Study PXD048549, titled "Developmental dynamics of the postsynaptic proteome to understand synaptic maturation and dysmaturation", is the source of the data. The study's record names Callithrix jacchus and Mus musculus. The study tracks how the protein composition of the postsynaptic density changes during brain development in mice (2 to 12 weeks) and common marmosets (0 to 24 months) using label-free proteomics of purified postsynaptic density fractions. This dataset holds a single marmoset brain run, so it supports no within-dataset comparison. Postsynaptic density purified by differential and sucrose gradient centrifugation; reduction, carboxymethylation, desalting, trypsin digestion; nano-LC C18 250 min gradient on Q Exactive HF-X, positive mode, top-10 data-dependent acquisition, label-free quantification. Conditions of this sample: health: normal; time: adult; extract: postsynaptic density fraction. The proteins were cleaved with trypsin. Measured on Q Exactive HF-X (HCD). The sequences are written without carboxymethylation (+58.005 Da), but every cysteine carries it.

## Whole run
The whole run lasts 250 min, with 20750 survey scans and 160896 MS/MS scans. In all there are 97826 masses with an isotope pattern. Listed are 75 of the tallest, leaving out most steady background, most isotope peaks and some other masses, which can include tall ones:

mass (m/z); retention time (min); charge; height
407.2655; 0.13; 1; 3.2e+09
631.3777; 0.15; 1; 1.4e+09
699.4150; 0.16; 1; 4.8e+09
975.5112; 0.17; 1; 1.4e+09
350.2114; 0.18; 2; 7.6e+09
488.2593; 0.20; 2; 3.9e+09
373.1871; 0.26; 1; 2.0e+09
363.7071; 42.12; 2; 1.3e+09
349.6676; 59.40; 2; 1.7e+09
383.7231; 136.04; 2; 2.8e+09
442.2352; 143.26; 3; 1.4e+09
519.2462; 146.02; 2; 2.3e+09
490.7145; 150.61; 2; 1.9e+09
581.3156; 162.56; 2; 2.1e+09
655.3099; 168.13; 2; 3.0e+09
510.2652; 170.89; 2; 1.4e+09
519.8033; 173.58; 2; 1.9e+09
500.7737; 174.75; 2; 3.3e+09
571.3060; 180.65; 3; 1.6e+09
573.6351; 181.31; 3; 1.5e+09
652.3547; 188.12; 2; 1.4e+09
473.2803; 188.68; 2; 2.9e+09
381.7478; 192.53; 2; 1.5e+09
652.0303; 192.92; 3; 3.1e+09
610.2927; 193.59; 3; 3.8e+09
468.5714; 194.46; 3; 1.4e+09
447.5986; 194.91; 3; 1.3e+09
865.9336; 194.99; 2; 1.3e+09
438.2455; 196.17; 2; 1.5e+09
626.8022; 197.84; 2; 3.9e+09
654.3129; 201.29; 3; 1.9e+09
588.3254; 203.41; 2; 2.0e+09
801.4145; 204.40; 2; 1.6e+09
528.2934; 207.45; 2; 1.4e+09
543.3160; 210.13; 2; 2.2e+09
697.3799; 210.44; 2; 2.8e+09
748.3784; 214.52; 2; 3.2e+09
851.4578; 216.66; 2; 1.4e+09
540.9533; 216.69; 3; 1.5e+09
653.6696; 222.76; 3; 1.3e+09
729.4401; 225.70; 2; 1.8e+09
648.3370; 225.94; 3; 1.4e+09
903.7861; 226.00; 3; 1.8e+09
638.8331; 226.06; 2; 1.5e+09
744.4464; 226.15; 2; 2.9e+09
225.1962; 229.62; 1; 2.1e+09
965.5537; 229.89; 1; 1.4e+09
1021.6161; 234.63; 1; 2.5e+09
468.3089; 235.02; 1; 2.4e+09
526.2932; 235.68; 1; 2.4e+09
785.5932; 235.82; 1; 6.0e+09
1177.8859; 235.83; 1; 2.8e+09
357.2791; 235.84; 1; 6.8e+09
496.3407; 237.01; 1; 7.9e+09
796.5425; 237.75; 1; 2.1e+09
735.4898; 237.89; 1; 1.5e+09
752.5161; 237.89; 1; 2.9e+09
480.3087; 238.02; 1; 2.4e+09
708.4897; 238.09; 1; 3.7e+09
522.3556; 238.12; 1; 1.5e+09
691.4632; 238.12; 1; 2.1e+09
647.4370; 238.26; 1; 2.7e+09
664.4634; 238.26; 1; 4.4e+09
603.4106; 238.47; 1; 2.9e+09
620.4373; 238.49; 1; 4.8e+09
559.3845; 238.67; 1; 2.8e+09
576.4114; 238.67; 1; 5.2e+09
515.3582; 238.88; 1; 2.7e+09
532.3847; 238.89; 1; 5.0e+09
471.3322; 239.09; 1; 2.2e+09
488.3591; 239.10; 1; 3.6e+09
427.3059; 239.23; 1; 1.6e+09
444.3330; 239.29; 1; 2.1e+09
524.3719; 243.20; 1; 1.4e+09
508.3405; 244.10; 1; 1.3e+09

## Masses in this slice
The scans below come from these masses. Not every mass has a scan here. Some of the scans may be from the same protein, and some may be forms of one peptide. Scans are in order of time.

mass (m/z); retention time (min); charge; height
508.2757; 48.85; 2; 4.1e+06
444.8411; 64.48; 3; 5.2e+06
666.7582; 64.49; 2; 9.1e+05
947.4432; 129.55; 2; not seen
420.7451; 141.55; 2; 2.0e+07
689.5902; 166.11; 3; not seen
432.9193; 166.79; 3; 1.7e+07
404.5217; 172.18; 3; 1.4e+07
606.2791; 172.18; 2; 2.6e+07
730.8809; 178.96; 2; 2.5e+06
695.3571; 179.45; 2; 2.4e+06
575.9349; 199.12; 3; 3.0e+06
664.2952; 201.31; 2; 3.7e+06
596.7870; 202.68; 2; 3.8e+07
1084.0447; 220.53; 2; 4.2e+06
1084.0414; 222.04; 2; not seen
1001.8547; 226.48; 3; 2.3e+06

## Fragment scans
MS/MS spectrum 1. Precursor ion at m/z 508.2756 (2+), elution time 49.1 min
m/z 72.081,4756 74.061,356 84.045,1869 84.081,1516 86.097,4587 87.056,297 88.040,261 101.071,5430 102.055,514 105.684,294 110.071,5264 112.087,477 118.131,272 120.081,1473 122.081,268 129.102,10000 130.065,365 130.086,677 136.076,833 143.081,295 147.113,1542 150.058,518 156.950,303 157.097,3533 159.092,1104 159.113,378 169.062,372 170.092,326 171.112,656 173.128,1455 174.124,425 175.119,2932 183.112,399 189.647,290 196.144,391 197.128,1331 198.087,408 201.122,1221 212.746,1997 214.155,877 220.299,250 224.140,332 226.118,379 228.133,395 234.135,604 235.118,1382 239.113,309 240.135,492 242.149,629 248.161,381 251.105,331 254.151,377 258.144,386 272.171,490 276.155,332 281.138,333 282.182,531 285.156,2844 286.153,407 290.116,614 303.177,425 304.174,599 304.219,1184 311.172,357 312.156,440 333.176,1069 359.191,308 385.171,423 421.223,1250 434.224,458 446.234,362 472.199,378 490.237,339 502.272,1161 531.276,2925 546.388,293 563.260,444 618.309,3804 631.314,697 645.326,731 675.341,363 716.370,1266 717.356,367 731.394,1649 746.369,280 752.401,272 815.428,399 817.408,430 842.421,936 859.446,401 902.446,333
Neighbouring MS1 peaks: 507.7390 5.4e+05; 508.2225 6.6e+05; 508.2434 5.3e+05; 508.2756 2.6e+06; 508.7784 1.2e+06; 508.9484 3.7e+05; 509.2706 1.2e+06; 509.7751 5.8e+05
Ion assignments:
y1	147.113
y2	276.155
y5	531.276
y6	618.309
y7	746.369
y8	859.446
b2	157.097
y1-NH3	130.086
y2-H2O	258.144
y8-NH3	842.421
y8-H2O^2	421.223
a2	129.102
int APSE	385.171
V immonium	72.081
E-H2O immonium	84.045
K-NH3 immonium	84.081
L/I immonium	86.097
Q immonium	101.071
E immonium	102.055
Peptide call: GVLQSAPSEK (0.80)
Protein: Ankyrin repeat domain-containing protein 11 (Ankrd11, E9Q4F7, Mus musculus), if the peptide is right

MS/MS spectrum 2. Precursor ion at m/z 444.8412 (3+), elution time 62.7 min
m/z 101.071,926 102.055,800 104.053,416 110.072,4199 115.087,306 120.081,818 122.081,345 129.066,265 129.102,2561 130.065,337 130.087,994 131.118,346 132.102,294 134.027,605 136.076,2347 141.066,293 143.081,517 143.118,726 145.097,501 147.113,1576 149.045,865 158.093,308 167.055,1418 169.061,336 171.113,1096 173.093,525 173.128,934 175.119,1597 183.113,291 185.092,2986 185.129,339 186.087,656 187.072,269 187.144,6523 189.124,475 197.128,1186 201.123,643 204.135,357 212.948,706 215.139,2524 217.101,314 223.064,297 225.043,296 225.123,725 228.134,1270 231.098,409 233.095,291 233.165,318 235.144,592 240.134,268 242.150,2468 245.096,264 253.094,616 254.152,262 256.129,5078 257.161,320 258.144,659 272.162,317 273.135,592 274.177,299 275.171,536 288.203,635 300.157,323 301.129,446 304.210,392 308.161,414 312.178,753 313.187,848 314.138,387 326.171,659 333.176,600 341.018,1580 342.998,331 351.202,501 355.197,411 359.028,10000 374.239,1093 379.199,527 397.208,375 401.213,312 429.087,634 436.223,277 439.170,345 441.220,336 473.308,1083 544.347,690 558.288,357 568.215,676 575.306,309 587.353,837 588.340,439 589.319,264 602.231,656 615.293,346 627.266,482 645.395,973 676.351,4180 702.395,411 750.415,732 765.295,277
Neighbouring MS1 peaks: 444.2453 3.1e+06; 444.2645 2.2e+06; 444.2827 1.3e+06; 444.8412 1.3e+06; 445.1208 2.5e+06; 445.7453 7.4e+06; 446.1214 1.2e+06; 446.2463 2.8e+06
Ion assignments:
y1	175.119
y2	312.178
y3	441.220
y4	602.231
y5	765.295
b2	253.094
b3	439.170
b4	568.215
y1-NH3	158.093
E immonium	102.055
H immonium	110.072
Y immonium	136.076
Peptide call: HDWEYCEHR (0.90)
Protein: NADH dehydrogenase [ubiquinone] 1 beta subcomplex subunit 7 (NDUFB7, F7HN05)

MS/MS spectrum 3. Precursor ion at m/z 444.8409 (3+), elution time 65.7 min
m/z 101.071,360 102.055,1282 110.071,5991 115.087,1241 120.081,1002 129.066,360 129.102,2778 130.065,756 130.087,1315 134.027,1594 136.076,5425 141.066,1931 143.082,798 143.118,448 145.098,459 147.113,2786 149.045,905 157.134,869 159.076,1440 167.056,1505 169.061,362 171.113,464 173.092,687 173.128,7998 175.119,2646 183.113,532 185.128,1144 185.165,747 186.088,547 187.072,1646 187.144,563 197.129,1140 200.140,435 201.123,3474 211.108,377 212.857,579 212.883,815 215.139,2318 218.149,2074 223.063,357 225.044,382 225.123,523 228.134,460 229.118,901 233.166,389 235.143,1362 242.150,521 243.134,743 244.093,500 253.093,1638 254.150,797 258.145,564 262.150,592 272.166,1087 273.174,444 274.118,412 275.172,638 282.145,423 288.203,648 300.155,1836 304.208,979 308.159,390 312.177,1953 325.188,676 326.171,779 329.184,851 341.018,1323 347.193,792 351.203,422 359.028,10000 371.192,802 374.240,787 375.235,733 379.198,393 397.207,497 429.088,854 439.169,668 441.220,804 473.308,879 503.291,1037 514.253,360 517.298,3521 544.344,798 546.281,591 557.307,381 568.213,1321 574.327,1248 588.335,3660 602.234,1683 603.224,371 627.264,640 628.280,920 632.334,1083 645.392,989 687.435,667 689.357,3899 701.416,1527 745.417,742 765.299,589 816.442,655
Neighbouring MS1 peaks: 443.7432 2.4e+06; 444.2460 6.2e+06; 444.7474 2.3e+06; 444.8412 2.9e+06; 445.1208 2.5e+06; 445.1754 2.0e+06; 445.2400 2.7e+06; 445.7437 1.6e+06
Same precursor as scan 2, but 3 min later. The peaks in common include scan 2's b2, b3, b4, y1, y2, y3, y4 and y5.
Ion assignments:
y1	175.119
y2	312.177
y3	441.220
y4	602.234
y5	765.299
b2	253.093
b3	439.169
b4	568.213
E immonium	102.055
H immonium	110.071
Y immonium	136.076
Peptide call: HDWEYCEHR (0.99)
Protein: NADH dehydrogenase [ubiquinone] 1 beta subcomplex subunit 7 (NDUFB7, F7HN05)

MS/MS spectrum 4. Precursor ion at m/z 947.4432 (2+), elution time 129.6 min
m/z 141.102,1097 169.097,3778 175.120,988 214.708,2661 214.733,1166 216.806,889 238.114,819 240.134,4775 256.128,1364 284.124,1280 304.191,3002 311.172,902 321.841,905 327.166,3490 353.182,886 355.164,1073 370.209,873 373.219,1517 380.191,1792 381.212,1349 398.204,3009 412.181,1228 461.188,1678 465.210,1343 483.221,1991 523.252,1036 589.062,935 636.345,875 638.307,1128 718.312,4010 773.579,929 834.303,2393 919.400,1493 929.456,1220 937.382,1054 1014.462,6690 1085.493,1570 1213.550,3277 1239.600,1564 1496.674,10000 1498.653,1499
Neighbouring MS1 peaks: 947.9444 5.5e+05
Ion assignments:
y1	175.120
y3	373.219
y6	718.312
y9	1014.462
y10	1085.493
y12	1213.550
y15	1496.674
b3	256.128
b4	327.166
b5	398.204
b3-H2O	238.114
b5-H2O	380.191
a5	370.209
int PA-CO	141.102
int PA	169.097
int PAA	240.134
int PAD	284.124
int AAPA	311.172
int PADGA	412.181
int PADGAA	483.221
int PAAPAD	523.252
Peptide call: ASPAAPADGAAPAQPSCPTR (0.90)
Protein: Calmodulin regulated spectrin associated protein family member 3 (CAMSAP3, F7DSX1)

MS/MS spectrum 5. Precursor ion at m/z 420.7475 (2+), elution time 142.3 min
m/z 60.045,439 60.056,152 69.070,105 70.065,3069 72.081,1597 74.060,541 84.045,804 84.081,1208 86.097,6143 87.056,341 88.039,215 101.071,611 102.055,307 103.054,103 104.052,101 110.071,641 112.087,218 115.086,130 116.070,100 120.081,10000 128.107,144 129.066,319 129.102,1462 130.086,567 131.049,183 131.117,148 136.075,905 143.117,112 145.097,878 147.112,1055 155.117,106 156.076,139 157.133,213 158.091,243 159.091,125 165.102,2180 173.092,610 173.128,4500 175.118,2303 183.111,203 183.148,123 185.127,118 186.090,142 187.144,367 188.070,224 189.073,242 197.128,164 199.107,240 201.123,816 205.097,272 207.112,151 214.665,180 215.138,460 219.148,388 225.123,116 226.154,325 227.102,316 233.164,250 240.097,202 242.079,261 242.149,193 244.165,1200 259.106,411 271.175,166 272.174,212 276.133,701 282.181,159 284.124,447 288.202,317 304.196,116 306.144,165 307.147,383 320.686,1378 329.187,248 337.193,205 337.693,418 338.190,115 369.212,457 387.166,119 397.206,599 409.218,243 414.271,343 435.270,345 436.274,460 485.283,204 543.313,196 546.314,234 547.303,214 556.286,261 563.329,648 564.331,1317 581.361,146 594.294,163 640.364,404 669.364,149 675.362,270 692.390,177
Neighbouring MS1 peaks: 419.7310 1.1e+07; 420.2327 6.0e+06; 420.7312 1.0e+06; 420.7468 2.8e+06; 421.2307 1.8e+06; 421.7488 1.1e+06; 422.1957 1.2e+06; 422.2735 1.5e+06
Ion assignments:
y1	147.112
y4	414.271
y5	543.313
y6	640.364
y6^2	320.686
b2	201.123
y1-H2O	129.102
y1-NH3	130.086
b2-H2O	183.111
a1	60.045
a2	173.128
int PEG	284.124
int LPEG	397.206
P immonium	70.065
E-H2O immonium	84.045
K-NH3 immonium	84.081
L/I immonium	86.097
E immonium	102.055
Peptide call: SLPEGPLK (0.40)
Protein: AHNAK nucleoprotein 2 (AHNAK2, A0A8I3W891), if the peptide is right

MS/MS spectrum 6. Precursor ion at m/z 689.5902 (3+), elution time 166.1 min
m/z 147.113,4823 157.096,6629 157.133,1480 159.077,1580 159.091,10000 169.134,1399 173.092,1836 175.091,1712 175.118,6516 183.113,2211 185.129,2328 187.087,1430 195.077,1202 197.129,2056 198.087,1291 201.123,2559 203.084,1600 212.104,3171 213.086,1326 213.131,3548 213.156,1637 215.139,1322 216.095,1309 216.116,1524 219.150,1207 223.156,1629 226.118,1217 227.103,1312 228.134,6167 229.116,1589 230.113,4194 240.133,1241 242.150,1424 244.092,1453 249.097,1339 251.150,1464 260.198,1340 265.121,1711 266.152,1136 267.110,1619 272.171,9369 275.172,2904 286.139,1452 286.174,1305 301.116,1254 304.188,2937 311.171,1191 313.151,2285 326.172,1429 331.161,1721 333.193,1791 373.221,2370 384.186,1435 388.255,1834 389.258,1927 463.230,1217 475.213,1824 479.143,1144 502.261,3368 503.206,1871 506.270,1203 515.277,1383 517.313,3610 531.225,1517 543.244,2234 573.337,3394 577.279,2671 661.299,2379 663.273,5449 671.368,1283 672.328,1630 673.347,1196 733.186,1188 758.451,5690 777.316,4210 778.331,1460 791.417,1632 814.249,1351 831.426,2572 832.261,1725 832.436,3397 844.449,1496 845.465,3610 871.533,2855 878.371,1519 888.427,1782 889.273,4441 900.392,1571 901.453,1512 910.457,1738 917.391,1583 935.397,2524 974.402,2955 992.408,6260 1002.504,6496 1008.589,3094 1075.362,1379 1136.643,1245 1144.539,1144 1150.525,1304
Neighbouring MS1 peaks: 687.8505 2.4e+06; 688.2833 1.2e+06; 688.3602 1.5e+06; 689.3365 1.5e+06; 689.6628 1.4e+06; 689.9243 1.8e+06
Ion assignments:
y1	175.118
y2	272.171
y3	373.221
y4	502.261
y5	663.273
y6	777.316
y7	878.371
y8	935.397
y9	992.408
b6	733.186
b7	832.261
b8	889.273
b9	1075.362
y8-H2O	917.391
y9-H2O	974.402
b7-H2O	814.249
a2	159.077
int GGT-H2O	198.087
int GGT	216.095
W immonium	159.091
Peptide call: GECHCSVGWGGTNCETPR (0.99)
Protein: Teneurin-4 (Tenm4, Q3UHK6, Mus musculus)

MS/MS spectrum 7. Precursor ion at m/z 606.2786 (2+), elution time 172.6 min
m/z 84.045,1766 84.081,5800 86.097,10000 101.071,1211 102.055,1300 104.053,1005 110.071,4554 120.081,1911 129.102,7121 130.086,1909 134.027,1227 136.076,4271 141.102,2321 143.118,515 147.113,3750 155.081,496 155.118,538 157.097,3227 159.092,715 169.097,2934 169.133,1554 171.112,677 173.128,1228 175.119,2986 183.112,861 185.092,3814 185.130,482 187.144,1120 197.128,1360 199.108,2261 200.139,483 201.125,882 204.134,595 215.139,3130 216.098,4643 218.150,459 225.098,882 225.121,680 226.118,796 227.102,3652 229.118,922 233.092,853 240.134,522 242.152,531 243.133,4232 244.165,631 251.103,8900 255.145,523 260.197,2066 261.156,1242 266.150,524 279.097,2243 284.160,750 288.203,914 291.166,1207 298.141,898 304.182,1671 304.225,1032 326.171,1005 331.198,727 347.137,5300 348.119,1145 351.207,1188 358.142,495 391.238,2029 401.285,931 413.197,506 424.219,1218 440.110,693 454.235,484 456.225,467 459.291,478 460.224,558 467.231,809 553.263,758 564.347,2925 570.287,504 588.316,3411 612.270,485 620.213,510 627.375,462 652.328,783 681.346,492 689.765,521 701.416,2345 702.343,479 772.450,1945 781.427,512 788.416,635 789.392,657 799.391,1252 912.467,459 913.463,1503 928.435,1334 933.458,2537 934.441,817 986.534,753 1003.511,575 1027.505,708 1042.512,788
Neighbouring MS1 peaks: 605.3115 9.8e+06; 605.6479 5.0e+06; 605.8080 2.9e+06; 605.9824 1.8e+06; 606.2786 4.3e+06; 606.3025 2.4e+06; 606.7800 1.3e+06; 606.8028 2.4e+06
Ion assignments:
y1	175.119
y2	288.203
y3	401.285
y4	564.347
y5	701.416
y5^2	351.207
y6	772.450
y7	933.458
y7^2	467.231
b2	279.097
b3	440.110
a2	251.103
L/I immonium	86.097
H immonium	110.071
Y immonium	136.076
Peptide call: DYCAHYLIR (0.99)
Protein: NADH dehydrogenase [ubiquinone] 1 beta subcomplex subunit 7 (NDUFB7, F7HN05)
Another precursor seems to contribute: SPVEFVEYNK, 2+, precursor 606.30. Ions: y1 147.113, b2 185.092, y2 261.156, b3 284.160, y3 424.219, y4 553.263, y5 652.328, y6 799.391, y7 928.435, y8 1027.505

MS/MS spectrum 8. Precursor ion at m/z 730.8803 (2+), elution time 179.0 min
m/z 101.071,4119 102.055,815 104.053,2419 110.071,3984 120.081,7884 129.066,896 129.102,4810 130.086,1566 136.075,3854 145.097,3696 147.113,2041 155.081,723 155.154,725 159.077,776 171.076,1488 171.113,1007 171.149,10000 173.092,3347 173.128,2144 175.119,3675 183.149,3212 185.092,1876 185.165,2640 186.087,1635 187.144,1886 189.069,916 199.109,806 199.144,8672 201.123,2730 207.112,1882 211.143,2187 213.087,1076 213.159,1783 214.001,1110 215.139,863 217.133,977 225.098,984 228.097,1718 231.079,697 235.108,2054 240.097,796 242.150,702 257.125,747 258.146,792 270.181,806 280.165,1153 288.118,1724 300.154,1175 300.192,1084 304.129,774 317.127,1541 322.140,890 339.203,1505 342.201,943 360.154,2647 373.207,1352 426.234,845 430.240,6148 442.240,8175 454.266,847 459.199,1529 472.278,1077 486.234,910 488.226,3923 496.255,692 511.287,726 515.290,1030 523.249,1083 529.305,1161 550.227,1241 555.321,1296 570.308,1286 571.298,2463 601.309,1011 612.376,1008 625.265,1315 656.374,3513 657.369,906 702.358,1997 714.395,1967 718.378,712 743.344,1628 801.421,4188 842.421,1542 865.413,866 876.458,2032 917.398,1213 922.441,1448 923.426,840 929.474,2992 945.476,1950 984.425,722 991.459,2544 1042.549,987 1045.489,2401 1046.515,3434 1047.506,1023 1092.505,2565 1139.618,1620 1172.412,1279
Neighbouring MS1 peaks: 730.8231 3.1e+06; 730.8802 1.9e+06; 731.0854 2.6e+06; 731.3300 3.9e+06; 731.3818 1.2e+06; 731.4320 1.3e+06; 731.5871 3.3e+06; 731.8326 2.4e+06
Ion assignments:
y1	175.119
y4	430.240
y5	529.305
y6	657.369
y7	714.395
y8	801.421
y9	929.474
y10	1042.549
y11	1139.618
y11^2	570.308
b2	235.108
b3	322.140
b3-H2O	304.129
a2	207.112
Q immonium	101.071
F immonium	120.081
Peptide call: SFSPLQSGQVPTGR (0.99)
Protein: Autophagy-related protein 9 (ATG9A, F6RC33)

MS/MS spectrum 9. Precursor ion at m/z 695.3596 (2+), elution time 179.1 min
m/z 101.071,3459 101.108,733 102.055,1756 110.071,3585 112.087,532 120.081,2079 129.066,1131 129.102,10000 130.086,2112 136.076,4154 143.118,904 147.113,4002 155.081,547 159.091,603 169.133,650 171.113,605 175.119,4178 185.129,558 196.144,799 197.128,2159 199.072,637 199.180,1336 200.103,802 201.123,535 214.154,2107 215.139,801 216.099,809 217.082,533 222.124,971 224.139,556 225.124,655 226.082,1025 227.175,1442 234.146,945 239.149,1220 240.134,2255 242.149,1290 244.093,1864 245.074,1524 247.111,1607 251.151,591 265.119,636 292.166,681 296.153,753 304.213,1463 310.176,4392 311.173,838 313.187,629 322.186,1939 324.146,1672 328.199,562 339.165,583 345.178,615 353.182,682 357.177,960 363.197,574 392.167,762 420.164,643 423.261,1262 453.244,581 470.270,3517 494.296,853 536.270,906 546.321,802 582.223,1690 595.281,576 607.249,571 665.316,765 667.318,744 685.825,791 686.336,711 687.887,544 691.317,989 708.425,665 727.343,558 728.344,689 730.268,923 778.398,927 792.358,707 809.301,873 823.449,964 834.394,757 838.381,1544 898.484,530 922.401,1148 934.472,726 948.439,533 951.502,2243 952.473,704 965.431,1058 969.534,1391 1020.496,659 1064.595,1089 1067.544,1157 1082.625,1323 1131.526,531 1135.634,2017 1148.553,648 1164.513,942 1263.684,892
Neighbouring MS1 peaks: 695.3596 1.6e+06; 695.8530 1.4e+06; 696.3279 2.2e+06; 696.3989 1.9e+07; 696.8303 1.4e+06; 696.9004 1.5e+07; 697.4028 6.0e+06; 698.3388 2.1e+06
Ion assignments: nothing assigned
Peptide call: no peptide assigned

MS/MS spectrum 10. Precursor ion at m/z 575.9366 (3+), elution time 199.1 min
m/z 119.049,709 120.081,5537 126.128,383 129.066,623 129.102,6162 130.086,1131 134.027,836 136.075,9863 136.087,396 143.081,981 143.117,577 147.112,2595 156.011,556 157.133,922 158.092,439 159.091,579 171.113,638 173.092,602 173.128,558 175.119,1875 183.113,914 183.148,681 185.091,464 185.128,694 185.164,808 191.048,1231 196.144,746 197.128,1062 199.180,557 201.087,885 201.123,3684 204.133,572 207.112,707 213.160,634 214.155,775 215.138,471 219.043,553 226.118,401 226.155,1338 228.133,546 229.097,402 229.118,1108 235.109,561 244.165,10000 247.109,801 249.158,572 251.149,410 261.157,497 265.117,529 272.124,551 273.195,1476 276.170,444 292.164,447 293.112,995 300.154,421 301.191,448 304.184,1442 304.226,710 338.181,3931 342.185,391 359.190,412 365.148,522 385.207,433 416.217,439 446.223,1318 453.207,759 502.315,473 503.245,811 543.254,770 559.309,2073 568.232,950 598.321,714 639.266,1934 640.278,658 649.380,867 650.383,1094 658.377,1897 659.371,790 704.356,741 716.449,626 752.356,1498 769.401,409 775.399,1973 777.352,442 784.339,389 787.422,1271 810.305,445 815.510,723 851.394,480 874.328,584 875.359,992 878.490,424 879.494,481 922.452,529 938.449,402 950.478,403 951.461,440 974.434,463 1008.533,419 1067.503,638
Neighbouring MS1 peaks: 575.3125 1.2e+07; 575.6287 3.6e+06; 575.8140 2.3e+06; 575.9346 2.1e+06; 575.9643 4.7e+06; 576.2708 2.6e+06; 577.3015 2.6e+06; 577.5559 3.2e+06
Ion assignments:
y1	175.119
y2	338.181
y3	453.207
y4	568.232
y5	639.266
y6	752.356
y8	922.452
y9^2	543.254
b2	219.043
b8	875.359
b9	974.434
y1-NH3	158.092
y9-H2O	1067.503
a2	191.048
int LAD	300.154
Y immonium	136.075
Peptide call: GCTALHYAVLADDYR (0.99)
Protein: Mitochondrial disaggregase (CLPB, F7H9B9)

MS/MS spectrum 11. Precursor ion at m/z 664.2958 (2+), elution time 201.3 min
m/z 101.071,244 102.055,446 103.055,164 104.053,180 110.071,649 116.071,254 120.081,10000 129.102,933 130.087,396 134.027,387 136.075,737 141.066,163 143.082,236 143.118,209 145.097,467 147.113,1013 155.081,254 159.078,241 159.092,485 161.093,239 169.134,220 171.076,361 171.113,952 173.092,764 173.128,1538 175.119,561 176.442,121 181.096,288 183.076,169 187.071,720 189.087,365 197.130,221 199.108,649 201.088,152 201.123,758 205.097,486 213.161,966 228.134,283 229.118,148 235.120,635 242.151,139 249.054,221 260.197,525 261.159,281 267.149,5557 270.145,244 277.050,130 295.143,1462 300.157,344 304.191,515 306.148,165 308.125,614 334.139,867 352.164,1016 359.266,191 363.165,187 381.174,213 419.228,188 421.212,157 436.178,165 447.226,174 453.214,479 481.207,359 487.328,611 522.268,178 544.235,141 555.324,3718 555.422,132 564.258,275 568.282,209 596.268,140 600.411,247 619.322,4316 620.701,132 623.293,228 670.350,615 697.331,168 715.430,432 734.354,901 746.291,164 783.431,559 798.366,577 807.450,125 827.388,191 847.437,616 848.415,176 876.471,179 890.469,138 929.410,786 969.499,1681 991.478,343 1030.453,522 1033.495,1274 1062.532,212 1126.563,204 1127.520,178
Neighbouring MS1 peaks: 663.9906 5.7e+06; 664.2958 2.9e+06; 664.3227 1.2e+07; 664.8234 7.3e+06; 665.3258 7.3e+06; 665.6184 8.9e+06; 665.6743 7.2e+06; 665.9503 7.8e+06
Ion assignments:
y1	147.113
y2	308.125
y3	421.212
y4	568.282
y5	697.331
y6	798.366
y7	929.410
y8	1030.453
y9	1127.520
y9^2	564.258
b2	201.088
y1-H2O	129.102
y1-NH3	130.087
b2-H2O	183.076
b4-H2O	381.174
a1	102.055
a2	173.092
a3	270.145
M immonium	104.053
F immonium	120.081
Peptide call: EAPTMTEFLCK (0.90)
Protein: 1-acylglycerol-3-phosphate O-acyltransferase 5 (AGPAT5, F7HJ63)
Another precursor seems to contribute: FFGEIDPSLM[Oxidation]R, 2+, precursor 664.32. Ions: y1 175.119, b2 295.143, b3 352.164, b4 481.207, y4 522.268, y5 619.322, y6 734.354, y7 847.437, y9 1033.495

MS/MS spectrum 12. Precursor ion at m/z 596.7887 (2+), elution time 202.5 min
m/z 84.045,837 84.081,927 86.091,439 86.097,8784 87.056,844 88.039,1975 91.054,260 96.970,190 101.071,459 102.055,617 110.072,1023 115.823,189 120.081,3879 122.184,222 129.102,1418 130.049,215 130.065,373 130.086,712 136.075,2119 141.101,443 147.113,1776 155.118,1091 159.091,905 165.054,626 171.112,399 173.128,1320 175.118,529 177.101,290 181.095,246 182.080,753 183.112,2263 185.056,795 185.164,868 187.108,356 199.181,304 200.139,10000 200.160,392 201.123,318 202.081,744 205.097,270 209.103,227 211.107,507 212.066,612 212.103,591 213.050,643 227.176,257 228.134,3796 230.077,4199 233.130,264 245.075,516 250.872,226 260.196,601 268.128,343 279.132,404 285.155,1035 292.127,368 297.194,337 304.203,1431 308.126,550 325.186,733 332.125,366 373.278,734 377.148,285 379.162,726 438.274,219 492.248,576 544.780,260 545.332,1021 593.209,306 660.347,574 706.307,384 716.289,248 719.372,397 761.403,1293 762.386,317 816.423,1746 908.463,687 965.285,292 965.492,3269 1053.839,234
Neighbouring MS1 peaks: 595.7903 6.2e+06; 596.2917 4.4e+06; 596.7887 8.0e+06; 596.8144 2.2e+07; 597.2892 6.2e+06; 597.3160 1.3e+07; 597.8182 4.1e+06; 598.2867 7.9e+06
Ion assignments:
y1	147.113
y2	308.126
y3	379.162
y4	492.248
y6	719.372
y7	816.423
b2	230.077
b3	377.148
y1-H2O	129.102
y1-NH3	130.086
b2-H2O	212.066
b2-NH3	213.050
a1	88.039
a2	202.081
int PNI	325.186
K-NH3 immonium	84.081
L/I immonium	86.097
N immonium	87.056
F immonium	120.081
Peptide call: DNFPNILACK (0.99)
Protein: NADH dehydrogenase [ubiquinone] 1 beta subcomplex subunit 7 (NDUFB7, F7HN05)

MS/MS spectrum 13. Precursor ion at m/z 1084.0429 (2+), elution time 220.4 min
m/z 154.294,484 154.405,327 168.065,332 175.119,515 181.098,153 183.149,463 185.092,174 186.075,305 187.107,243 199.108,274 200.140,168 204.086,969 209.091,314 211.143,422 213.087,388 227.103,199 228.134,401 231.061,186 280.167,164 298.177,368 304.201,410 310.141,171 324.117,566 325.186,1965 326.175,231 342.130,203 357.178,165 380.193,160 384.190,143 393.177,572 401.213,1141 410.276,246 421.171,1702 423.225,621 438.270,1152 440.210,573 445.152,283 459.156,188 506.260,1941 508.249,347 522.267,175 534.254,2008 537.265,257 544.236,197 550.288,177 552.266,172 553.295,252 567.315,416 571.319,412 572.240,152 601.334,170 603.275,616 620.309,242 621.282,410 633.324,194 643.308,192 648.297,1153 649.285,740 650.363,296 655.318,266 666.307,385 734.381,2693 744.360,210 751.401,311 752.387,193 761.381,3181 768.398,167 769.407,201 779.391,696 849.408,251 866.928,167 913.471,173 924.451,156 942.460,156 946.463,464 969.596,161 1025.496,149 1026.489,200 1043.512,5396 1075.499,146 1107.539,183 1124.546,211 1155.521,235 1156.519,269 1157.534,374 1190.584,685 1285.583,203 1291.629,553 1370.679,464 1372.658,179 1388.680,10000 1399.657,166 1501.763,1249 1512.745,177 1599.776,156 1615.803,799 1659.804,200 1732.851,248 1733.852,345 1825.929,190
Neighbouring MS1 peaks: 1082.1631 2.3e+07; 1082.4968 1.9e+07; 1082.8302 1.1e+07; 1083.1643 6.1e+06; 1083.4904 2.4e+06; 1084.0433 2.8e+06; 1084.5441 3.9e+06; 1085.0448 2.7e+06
Ion assignments:
y1	175.119
y3	401.213
y5	571.319
y6	734.381
y7	849.408
y8	946.463
y9	1043.512
y9^2	522.267
y10	1190.584
y11	1291.629
y12	1388.680
y13	1501.763
y14	1615.803
y16	1825.929
y16^2	913.471
b2	227.103
b3	342.130
b5	552.266
b6	666.307
b7	779.391
y3-NH3	384.190
y9-H2O	1025.496
y9-NH3	1026.489
y12-H2O	1370.679
b2-H2O	209.091
b3-H2O	324.117
b4-H2O	421.171
b5-H2O	534.254
b6-H2O	648.297
b6-NH3	649.285
b7-H2O	761.381
b10-NH3	1107.539
a2	199.108
a7	751.401
int PL-CO	183.149
int PD-CO	185.092
int LN-CO	200.140
int PL	211.143
int PD	213.087
int LN	228.134
int PDP	310.141
int PLN	325.186
int PDPL	423.225
int PLNL	438.270
int DPLN	440.210
int PDPLN	537.265
int PPDYGL	643.308
Peptide call: EPDPLNLPTFPPDYGLPER (0.99)
Protein: NADH dehydrogenase [ubiquinone] 1 beta subcomplex subunit 7 (NDUFB7, F7HN05)

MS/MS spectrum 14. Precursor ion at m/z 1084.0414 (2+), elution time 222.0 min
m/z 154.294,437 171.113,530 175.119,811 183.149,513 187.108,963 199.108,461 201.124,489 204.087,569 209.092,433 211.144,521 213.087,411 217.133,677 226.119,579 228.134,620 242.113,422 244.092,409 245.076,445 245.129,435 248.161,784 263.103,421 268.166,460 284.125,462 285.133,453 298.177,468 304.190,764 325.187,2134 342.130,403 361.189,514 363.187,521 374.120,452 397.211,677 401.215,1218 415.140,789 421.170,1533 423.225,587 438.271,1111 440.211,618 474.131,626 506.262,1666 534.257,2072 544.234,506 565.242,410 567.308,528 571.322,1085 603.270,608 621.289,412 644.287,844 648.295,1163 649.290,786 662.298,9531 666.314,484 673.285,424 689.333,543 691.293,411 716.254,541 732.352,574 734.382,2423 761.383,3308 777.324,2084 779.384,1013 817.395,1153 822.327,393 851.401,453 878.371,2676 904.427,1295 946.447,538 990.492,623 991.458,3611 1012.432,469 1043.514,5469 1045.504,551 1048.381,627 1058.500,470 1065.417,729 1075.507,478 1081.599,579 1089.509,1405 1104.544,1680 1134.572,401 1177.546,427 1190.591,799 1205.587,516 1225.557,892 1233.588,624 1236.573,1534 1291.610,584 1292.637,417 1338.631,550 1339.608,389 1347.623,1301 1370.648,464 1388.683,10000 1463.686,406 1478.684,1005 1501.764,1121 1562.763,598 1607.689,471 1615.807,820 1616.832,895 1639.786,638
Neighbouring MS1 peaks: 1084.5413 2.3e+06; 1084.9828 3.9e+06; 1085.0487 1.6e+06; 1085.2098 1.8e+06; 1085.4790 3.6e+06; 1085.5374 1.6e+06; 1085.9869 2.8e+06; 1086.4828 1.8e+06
The same precursor as scan 13, but 2 min later. The peaks in common include scan 13's y3, y5, y6, y9, y10, y12, y13 and y14.
Ion assignments:
y1	175.119
y3	401.215
y5	571.322
y6	734.382
y9	1043.514
y10	1190.591
y12	1388.683
y13	1501.764
y14	1615.807
b3	342.130
b6	666.314
b7	779.384
b2-H2O	209.092
b4-H2O	421.170
b5-H2O	534.257
b6-H2O	648.295
b6-NH3	649.290
b7-H2O	761.383
a2	199.108
int GLP	268.166
int PLN	325.187
int PDPL	423.225
int PLNL	438.271
int DPLN	440.211
Peptide call: EPDPLNLPTFPPDYGLPER (0.99)
Protein: NADH dehydrogenase [ubiquinone] 1 beta subcomplex subunit 7 (NDUFB7, F7HN05)
Another precursor seems to contribute: GLFDEEMNEILTDPSDDTK, 2+, precursor 1084.98. Ions: b2 171.113, y2 248.161, y3 363.187, y5 565.242, y6 662.298, b6 691.293, y7 777.324, y8 878.371, y9 991.458, b9 1065.417, y10 1104.544, y11 1233.588, y12 1347.623

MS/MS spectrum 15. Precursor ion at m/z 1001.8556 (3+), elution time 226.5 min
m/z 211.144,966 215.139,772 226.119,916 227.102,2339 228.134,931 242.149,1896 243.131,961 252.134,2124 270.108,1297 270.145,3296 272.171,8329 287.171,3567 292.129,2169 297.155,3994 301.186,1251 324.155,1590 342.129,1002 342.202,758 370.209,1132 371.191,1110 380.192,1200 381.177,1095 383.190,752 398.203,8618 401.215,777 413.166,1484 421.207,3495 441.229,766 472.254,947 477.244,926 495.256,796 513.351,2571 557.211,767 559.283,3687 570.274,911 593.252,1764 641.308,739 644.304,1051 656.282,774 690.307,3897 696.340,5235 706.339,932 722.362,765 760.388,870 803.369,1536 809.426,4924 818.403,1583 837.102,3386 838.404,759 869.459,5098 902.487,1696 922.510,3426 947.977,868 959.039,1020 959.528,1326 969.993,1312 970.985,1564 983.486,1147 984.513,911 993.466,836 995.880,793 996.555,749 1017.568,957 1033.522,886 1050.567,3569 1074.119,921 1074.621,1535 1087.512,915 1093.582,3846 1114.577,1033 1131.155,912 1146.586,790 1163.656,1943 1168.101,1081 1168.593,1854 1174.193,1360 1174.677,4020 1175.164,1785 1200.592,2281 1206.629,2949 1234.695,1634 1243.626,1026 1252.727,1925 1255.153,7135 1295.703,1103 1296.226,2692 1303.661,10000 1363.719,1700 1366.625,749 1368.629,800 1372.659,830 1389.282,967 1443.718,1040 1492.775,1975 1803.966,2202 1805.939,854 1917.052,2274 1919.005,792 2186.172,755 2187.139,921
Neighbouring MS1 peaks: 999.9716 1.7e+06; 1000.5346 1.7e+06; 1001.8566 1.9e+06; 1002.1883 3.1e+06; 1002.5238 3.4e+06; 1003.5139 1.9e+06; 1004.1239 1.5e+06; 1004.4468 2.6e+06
Ion assignments:
y2	272.171
y3	401.215
y4	472.254
y5	559.283
y6	696.340
y7	809.426
y8	922.510
y9	1050.567
y10	1163.656
y11	1234.695
y12	1363.719
y13	1492.775
y16	1803.966
y16^2	902.487
y17	1917.052
y17^2	959.039
y20	2186.172
y20^2	1093.582
y22^2	1206.629
y23^2	1255.153
y24^2	1303.661
b3	270.145
b4	398.203
b5	495.256
b8	818.403
b11	1087.512
b12	1200.592
b3-H2O	252.134
b4-H2O	380.192
b4-NH3	381.177
b5-H2O	477.244
a3	242.149
a4	370.209
int LP	211.144
int TI	215.139
int QP	226.119
int PE	227.102
int PGD	270.108
int PAQ	297.155
int PPE	324.155
int PPPE	421.207
int PTIEE	570.274
Peptide call: TPAQPPPEPGDLPTIEEALQIIHSAEPR (0.99)
Protein: Calmodulin regulated spectrin associated protein family member 3 (CAMSAP3, F7DSX1)

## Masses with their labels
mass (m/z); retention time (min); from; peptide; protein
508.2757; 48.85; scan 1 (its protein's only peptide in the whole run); GVLQSAPSEK (uncertain); Ankrd11, if the peptide is right (rests on one peptide)
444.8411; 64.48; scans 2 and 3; HDWEYCEHR; NDUFB7
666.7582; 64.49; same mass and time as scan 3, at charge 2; HDWEYCEHR; NDUFB7
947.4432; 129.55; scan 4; ASPAAPADGAAPAQPSCPTR; CAMSAP3
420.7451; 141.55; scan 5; SLPEGPLK (only a guess); AHNAK2, if the peptide is right
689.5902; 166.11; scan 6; GECHCSVGWGGTNCETPR; Tenm4
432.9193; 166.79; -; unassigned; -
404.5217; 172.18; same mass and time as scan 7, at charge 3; DYCAHYLIR; NDUFB7
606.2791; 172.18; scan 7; DYCAHYLIR; NDUFB7
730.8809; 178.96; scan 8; SFSPLQSGQVPTGR; ATG9A
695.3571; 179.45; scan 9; unassigned; -
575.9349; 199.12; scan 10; GCTALHYAVLADDYR; CLPB
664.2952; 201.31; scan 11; EAPTMTEFLCK; AGPAT5
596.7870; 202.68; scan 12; DNFPNILACK; NDUFB7
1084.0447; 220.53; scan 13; EPDPLNLPTFPPDYGLPER; NDUFB7
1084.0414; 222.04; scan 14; EPDPLNLPTFPPDYGLPER; NDUFB7
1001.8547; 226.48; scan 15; TPAQPPPEPGDLPTIEEALQIIHSAEPR; CAMSAP3

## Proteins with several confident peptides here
- Scans 2, 3, 7, 12, 13 and 14: 4 peptides of NADH dehydrogenase [ubiquinone] 1 beta subcomplex subunit 7 (NDUFB7, F7HN05). These scans cover residues 16-34, 57-65, 72-81 and 85-93 of its 138 residues.
- Scans 4 and 15: 2 peptides of Calmodulin regulated spectrin associated protein family member 3 (CAMSAP3, F7DSX1). These scans cover residues 192-211 and 472-499 of its 1265 residues.